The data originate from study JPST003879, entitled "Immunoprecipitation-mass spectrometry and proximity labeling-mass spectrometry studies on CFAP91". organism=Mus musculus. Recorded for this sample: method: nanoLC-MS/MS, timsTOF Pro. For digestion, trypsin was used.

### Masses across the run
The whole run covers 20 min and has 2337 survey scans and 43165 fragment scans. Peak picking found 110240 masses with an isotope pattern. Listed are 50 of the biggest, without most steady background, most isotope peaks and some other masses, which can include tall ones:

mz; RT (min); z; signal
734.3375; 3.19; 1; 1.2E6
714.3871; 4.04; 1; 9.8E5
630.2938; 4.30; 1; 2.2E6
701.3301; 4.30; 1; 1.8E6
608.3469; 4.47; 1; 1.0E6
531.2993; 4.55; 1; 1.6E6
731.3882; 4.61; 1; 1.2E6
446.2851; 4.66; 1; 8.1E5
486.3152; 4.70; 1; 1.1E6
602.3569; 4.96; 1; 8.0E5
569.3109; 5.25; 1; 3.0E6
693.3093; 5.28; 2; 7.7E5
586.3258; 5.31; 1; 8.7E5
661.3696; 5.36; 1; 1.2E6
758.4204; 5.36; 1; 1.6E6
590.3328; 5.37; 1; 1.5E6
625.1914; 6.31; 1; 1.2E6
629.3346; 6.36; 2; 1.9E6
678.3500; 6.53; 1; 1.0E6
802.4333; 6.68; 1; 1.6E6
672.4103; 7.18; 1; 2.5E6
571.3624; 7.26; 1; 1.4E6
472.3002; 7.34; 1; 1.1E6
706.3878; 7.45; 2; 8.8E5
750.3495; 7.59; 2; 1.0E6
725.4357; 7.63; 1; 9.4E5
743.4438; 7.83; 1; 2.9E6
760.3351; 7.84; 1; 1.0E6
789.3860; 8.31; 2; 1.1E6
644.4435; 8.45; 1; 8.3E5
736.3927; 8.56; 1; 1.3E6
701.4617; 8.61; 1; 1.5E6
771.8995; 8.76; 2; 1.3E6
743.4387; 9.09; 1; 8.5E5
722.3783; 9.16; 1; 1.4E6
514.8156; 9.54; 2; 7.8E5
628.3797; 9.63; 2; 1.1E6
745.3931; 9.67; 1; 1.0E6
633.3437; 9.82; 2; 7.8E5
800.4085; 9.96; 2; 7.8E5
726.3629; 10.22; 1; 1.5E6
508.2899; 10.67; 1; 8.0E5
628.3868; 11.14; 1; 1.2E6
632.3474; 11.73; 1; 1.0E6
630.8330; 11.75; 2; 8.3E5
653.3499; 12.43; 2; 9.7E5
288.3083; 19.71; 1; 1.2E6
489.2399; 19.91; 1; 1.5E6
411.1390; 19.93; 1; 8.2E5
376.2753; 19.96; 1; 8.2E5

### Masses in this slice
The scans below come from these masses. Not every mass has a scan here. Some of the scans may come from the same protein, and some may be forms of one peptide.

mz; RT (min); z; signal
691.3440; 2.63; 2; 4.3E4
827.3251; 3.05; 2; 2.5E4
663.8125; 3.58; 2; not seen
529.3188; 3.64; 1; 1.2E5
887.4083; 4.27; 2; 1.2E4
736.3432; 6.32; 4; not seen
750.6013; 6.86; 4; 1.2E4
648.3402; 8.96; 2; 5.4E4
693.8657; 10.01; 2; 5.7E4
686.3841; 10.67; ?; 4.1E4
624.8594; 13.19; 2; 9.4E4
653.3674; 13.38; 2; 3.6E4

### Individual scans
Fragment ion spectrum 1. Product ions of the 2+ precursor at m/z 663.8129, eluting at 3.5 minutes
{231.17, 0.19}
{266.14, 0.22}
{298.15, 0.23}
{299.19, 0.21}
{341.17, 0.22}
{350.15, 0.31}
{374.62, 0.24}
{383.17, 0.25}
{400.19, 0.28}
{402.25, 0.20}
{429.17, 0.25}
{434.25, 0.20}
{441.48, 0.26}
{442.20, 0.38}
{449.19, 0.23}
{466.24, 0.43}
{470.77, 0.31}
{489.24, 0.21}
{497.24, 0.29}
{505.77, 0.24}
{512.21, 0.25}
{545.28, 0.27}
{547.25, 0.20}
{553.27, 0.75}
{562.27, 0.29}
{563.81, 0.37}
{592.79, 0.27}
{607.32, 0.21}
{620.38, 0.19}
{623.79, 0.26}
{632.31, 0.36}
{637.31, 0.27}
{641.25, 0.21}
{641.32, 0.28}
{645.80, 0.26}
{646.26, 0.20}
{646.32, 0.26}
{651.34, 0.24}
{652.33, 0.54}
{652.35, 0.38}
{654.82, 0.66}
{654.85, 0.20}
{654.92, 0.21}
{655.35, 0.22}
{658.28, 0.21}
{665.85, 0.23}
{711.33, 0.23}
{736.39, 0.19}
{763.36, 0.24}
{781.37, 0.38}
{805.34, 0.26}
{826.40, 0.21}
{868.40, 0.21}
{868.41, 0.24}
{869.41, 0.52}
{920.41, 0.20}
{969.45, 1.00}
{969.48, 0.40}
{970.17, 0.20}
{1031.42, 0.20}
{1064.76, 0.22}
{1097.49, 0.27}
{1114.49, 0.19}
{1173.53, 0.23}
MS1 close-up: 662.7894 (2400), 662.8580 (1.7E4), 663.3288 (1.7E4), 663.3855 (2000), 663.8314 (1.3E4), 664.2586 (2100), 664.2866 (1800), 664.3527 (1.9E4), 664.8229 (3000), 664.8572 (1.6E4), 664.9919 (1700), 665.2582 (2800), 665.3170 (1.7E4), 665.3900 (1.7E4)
Top candidate: QTQTSEVYD(cam)AK
Match confidence: 65%
Protein: Pericentriolar material 1 protein (Pcm1, Q9R0L6), if the peptide is right
Labelled peaks:
b4-17	442.20
y4	553.27
y5	652.33
b6-17	658.28
y6-18	763.36
y6	781.37
y7	868.40
b8-17	920.41
y8	969.45
y9	1097.49

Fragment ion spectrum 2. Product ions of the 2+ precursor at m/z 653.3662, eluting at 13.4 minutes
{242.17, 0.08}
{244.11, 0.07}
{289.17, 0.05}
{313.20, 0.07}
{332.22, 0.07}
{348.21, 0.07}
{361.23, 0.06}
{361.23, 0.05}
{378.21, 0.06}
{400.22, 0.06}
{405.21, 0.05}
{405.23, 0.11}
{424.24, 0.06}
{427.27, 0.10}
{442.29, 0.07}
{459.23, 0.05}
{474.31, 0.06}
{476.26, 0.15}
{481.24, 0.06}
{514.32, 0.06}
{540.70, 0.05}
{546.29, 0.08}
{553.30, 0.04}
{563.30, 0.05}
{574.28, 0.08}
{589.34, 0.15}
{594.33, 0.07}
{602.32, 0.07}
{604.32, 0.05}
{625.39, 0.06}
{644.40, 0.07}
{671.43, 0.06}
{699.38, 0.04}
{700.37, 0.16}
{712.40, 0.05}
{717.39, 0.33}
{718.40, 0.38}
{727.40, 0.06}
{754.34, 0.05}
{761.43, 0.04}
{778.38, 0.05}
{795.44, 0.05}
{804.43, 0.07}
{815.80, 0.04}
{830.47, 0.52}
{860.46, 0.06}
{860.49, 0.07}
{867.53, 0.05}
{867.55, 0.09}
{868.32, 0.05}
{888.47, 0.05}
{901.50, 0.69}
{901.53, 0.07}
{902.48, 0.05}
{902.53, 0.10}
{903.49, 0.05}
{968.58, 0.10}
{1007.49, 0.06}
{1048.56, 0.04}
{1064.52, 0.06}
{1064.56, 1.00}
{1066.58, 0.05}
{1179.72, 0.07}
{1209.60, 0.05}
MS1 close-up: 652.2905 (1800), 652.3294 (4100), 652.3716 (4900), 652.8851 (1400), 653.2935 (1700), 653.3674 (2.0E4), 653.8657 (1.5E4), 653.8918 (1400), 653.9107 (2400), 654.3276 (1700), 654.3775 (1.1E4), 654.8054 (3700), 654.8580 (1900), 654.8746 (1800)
Top candidate: (cam)-ALYALQDIVSR
Match confidence: 70%
Protein: Pericentriolar material 1 protein (Pcm1, Q9R0L6), if the peptide is right
Labelled peaks:
y3	361.23
b3	405.21
y4	474.31
b5	589.34
b6-18	699.38
b6-17	700.37
b6	717.39
y7	830.47
y8	901.50
y9	1064.56

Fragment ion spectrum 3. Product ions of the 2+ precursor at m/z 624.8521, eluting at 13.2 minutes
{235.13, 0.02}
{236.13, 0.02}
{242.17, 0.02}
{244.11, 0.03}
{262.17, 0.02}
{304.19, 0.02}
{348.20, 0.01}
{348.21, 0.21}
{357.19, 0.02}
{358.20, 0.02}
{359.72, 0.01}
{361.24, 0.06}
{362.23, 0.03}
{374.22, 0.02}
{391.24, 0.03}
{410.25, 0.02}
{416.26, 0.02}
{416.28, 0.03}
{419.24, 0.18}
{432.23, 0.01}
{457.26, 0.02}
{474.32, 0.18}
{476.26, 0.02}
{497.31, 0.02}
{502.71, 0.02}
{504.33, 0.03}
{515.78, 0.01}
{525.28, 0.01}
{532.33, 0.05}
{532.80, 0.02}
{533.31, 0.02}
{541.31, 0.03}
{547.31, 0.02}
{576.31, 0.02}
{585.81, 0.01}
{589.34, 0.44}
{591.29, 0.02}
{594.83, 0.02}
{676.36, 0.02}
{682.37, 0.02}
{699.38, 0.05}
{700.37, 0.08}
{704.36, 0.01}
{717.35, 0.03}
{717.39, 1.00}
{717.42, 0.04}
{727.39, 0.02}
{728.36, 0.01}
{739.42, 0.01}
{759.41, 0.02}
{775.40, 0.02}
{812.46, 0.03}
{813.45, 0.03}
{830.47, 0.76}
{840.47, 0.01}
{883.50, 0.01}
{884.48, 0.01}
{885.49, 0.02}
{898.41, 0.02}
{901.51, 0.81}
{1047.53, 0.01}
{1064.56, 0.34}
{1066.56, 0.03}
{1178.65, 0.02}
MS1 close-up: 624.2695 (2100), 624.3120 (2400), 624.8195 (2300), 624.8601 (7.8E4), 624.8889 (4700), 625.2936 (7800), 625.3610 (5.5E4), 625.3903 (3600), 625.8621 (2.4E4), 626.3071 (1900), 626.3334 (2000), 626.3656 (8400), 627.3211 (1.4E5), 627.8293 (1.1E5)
Top candidate: ALYALQDIVSR
Match confidence: 99%
Protein: Pericentriolar material 1 protein (Pcm1, Q9R0L6)
Labelled peaks:
b3	348.20
y9^2	532.80
y5	589.34
y6-18	699.38
y6-17	700.37
y6	717.39
b7	775.40
y7-18	812.46
y7-17	813.45
y7	830.47
y8-18	883.50
y8-17	884.48
y8	901.51
y9-17	1047.53
y9	1064.56

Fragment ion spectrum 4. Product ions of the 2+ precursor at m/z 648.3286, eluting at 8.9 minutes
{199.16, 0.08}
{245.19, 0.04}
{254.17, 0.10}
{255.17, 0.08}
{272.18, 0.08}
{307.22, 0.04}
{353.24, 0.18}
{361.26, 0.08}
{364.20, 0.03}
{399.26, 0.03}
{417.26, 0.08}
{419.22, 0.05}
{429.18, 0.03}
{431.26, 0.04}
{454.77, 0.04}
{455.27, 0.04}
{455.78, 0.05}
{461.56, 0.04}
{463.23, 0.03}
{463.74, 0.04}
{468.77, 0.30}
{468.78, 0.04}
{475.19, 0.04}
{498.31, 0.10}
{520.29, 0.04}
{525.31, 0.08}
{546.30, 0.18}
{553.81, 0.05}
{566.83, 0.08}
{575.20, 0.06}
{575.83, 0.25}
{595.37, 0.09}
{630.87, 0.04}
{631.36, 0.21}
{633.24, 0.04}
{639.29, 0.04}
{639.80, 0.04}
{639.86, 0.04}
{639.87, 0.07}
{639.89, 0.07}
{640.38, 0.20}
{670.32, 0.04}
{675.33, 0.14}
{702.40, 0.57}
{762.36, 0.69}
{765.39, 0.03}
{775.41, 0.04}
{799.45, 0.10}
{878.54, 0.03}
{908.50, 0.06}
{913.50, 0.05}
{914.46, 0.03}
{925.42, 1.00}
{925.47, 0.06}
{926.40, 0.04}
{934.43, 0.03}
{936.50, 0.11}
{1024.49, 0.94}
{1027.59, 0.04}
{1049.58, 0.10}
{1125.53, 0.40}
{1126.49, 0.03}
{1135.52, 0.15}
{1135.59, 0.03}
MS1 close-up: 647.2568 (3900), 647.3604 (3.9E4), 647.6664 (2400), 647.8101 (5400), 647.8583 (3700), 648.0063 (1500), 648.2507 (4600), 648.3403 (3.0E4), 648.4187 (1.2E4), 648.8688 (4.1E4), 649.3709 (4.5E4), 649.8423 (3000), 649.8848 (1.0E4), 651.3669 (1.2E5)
Top candidate: (cam)-LTVYSEEELR
Match confidence: 80%
Protein: Pericentriolar material 1 protein (Pcm1, Q9R0L6), if the peptide is right
Labelled peaks:
y4	546.30
y5	675.33
y6	762.36
y7	925.42
y8	1024.49
y9	1125.53

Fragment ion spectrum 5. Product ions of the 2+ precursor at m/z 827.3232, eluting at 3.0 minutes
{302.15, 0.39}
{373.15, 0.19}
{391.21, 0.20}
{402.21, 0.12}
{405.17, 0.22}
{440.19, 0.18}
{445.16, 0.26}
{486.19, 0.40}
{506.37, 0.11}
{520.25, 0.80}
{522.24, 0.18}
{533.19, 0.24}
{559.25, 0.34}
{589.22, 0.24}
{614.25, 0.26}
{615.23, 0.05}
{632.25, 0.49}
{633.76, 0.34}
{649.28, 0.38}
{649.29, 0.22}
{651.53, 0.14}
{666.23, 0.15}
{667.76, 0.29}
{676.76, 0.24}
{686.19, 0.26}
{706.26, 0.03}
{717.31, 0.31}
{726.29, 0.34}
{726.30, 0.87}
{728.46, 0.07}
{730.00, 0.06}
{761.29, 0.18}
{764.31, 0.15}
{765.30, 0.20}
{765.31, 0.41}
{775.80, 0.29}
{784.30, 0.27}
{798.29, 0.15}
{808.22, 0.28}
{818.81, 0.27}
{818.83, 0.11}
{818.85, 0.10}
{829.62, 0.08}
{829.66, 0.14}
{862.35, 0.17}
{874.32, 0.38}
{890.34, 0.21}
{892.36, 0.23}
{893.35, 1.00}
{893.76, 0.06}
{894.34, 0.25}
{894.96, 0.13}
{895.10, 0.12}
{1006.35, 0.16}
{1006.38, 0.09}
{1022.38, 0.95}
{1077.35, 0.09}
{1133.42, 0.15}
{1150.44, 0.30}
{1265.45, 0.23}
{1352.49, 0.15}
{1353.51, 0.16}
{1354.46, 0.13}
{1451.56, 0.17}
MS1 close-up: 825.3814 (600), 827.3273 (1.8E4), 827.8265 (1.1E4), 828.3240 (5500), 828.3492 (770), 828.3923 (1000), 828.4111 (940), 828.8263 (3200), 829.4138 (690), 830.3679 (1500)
Top candidate: SDVSDQEEDEESER
Match confidence: 99%
Protein: Pericentriolar material 1 protein (Pcm1, Q9R0L6)
Labelled peaks:
b5-18	486.19
y4	520.25
b6-18	614.25
b6-17	615.23
b6	632.25
y5	649.28
y11-18^2	667.76
y11^2	676.76
y12^2	726.29
b7	761.29
y6	764.31
prec-17^2	818.81
b8	890.34
y7	893.35
y8	1022.38
y9-17	1133.42
y9	1150.44
y11	1352.49
y12	1451.56

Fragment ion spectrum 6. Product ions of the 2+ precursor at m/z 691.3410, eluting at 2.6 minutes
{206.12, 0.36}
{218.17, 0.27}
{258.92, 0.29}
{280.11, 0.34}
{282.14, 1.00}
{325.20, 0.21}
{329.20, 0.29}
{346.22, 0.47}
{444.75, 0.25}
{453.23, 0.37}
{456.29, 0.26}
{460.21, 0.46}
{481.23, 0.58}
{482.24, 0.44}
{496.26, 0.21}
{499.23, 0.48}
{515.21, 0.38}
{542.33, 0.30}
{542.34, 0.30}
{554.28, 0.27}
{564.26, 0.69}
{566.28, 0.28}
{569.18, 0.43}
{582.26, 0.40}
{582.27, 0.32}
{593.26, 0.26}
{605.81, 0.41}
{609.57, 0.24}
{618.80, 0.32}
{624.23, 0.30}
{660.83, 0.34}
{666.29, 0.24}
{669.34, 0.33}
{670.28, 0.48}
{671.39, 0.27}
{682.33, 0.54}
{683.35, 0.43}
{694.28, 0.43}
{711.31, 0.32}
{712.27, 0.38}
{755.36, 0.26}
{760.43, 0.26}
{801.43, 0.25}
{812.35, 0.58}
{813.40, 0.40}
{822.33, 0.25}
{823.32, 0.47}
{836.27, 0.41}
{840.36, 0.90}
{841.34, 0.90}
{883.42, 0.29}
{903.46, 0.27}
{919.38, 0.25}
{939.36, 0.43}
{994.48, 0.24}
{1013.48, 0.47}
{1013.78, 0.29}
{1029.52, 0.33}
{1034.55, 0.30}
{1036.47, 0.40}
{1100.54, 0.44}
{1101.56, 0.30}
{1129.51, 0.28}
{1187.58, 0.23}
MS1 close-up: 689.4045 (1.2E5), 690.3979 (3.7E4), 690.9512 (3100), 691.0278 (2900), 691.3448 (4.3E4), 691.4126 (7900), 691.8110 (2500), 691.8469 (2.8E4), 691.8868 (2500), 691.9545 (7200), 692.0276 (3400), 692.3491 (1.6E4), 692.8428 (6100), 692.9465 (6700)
Top candidate: H(cam)SAQTEEPVQAK
Match confidence: 75%
Runners-up: (cam)-HSAQTEEPVQAK (prob. 15%)
Protein: Pericentriolar material 1 protein (Pcm1, Q9R0L6)
Labelled peaks (best match):
y5	542.33
b5-18	564.26
b5	582.26
prec-18^2	682.33
b6-17	694.28
b6	711.31
a7	812.35
b7-18	822.33
b7-17	823.32
b7	840.36
b8-18	919.38
y9	1029.52
b9	1036.47
y10	1100.54
y11	1187.58

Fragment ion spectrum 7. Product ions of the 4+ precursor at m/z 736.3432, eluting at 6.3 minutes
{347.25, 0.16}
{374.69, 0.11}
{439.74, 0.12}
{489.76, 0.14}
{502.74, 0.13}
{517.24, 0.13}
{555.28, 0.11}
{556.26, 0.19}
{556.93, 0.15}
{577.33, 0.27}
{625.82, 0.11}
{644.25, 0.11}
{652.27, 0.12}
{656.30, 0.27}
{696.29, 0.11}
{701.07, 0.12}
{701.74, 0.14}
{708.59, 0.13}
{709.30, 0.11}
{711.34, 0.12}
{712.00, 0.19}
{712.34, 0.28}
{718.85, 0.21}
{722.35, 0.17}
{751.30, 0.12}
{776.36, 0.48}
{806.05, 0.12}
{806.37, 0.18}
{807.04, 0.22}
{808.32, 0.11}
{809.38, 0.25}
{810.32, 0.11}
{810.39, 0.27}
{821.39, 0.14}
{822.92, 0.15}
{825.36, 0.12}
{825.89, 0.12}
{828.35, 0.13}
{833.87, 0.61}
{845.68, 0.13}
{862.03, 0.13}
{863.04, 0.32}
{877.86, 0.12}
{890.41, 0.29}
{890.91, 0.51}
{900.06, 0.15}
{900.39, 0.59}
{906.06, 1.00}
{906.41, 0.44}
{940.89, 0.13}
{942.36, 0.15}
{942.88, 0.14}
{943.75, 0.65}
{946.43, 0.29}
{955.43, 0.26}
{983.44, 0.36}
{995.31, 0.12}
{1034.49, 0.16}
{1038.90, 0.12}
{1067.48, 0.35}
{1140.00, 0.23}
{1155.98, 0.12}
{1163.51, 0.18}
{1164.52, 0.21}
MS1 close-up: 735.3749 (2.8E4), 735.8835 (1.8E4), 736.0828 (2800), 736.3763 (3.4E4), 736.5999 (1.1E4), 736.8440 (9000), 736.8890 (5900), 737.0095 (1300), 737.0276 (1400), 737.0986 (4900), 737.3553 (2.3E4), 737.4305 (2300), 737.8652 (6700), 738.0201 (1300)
Top candidate: ILEGDHGSPAGEIDDEDKDKDETETVK
Match confidence: 99%
Protein: Pericentriolar material 1 protein (Pcm1, Q9R0L6)
Labelled peaks:
y5	577.33
y19^3	712.00
y19^3+i	712.34
y12^2	718.85
b7	722.35
y13^2	776.36
b8	809.38
y7	821.39
y14-17^2	825.36
y14^2	833.87
y24^3	863.04
y15^2	890.41
y15^2+i	890.91
y25^3	906.06
y26^3	943.75
y16-17^2	946.43
y17^2	983.44
b11	1034.49
y19^2	1067.48
b12	1163.51
b12+i	1164.52

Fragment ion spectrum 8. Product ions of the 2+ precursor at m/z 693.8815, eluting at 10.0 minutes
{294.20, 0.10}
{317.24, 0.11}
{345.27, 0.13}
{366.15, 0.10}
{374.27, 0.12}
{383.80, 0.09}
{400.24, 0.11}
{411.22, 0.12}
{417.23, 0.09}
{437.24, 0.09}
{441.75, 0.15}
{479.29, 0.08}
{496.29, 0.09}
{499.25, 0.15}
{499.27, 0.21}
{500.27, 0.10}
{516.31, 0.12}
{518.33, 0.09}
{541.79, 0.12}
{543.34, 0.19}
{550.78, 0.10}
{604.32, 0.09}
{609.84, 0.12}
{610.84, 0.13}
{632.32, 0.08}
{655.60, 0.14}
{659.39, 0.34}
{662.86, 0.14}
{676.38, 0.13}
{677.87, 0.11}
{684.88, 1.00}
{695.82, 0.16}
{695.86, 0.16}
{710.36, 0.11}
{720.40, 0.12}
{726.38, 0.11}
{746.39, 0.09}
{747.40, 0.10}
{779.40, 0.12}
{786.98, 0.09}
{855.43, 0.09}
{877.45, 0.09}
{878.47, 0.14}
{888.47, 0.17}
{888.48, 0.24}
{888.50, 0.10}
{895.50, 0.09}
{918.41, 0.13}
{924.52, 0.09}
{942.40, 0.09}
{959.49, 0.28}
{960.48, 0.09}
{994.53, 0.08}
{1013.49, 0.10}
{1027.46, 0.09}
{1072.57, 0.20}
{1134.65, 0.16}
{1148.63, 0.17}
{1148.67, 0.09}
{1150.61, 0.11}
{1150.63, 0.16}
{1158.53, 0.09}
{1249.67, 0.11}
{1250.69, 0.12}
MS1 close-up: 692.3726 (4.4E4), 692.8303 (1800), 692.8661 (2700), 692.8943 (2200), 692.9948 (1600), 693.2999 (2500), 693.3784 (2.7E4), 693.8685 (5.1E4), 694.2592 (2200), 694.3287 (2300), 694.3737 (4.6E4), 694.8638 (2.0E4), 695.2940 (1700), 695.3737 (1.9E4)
Top candidate: HTFLQTGLSVAGR
Match confidence: 90%
Protein: Profilin-3 (Pfn3, Q9DAD6)
Labelled peaks:
b4	499.27
y7	659.39
prec-18^2	684.88
b6-18	710.36
y9	888.48
y11	1148.63
y12	1249.67

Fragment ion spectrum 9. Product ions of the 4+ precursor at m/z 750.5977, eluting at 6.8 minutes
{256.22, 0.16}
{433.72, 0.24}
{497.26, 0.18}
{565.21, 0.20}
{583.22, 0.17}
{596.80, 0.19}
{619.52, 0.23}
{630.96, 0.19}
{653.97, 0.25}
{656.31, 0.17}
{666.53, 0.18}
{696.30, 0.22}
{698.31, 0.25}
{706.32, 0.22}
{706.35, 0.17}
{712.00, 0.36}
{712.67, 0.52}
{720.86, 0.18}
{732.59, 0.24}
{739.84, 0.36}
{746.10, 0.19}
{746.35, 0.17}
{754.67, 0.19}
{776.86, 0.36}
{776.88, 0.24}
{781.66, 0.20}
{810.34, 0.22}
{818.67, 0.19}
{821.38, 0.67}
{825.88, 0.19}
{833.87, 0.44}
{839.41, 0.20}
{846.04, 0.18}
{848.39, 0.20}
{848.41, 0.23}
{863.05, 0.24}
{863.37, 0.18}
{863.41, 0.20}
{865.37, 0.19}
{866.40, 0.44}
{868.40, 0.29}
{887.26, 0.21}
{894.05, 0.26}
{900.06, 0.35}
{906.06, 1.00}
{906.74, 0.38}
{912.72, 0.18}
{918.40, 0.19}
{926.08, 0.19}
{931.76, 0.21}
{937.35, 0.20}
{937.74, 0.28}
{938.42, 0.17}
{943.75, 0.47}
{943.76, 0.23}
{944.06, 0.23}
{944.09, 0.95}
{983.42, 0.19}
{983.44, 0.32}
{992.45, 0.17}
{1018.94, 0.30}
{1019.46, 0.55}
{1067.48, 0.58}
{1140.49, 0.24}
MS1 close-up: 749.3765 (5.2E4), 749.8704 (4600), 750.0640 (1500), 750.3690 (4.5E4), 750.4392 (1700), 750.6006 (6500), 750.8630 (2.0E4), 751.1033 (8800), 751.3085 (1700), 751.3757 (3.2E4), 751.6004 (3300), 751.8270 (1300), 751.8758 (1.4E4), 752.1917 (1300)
Top candidate: (cam)-ILEGDHGSPAGEIDDEDKDKDETETVK
Match confidence: 25%
Runners-up: ILEGDH(cam)GSPAGEIDDEDKDKDETETVK (prob. 5%)
Protein: Pericentriolar material 1 protein (Pcm1, Q9R0L6), if the peptide is right
Labelled peaks (best match):
y10^2	596.80
y6	706.35
y19^3	712.00
prec-18^4	746.10
prec-17^4	746.35
y7	821.38
y14^2	833.87
b8-18	848.39
y24^3	863.05
b8	866.40
y25^3	906.06
y26^3	943.76
y17^2	983.44
y19^2	1067.48

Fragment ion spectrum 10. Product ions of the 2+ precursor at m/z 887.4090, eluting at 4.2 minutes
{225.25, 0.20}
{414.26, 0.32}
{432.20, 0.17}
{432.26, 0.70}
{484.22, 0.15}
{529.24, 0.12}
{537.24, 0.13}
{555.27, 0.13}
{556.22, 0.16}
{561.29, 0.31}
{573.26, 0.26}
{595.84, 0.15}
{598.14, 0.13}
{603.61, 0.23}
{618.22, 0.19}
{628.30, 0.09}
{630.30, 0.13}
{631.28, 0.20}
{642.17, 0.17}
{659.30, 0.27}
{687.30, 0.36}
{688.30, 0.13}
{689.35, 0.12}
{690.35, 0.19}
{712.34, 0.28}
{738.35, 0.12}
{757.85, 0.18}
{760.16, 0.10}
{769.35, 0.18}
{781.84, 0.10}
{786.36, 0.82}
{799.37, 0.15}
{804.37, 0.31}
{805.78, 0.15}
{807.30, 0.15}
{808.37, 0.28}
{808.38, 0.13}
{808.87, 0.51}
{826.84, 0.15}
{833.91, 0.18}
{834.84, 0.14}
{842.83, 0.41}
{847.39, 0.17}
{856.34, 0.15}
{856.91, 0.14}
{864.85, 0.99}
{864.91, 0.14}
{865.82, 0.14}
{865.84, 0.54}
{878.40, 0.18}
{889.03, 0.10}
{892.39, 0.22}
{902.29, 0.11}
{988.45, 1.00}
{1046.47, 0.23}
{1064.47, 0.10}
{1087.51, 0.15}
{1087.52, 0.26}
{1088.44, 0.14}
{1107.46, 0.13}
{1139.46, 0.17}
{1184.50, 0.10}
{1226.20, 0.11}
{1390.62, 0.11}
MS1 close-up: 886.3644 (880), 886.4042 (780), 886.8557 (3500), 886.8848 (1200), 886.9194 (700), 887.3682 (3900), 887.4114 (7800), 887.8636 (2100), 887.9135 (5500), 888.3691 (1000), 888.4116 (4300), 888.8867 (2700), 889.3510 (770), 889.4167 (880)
Top candidate: (cam)-TPESTNVPSDQEPTSK
Match confidence: 40%
Protein: Pericentriolar material 1 protein (Pcm1, Q9R0L6), if the peptide is right
Labelled peaks:
y5	561.29
b5	573.26
internal PESTNV	628.30
a6	659.30
b6	687.30
y6	689.35
b7-17	769.35
b7	786.36
y15-18^2	799.37
y7	804.37
y15^2	808.37
y15^2+i	808.87
prec-18^2	878.40
y9	988.45
y10	1087.52

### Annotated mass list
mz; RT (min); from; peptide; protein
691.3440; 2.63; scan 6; H(cam)SAQTEEPVQAK (site uncertain); Pcm1
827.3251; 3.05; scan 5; SDVSDQEEDEESER; Pcm1
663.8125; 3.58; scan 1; QTQTSEVYD(cam)AK (uncertain); Pcm1, if the peptide is right
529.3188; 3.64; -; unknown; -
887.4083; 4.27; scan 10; (cam)-TPESTNVPSDQEPTSK (only a guess); Pcm1, if the peptide is right
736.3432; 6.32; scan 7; ILEGDHGSPAGEIDDEDKDKDETETVK; Pcm1
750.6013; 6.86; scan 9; (cam)-ILEGDHGSPAGEIDDEDKDKDETETVK (only a guess); Pcm1, if the peptide is right
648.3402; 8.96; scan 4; (cam)-LTVYSEEELR (uncertain); Pcm1, if the peptide is right
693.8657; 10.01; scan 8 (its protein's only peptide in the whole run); HTFLQTGLSVAGR; Pfn3 (rests on one peptide)
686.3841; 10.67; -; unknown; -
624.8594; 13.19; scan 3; ALYALQDIVSR; Pcm1
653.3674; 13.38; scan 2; (cam)-ALYALQDIVSR (uncertain); Pcm1, if the peptide is right

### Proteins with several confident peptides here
- Scans 3, 5, 6 and 7: 4 peptides of Pericentriolar material 1 protein (Pcm1, Q9R0L6). These scans cover residues 1331-1342, 1419-1429, 1722-1748 and 1766-1779 of its 2025 residues. Scans 1, 2, 4, 9 and 10 may belong here too.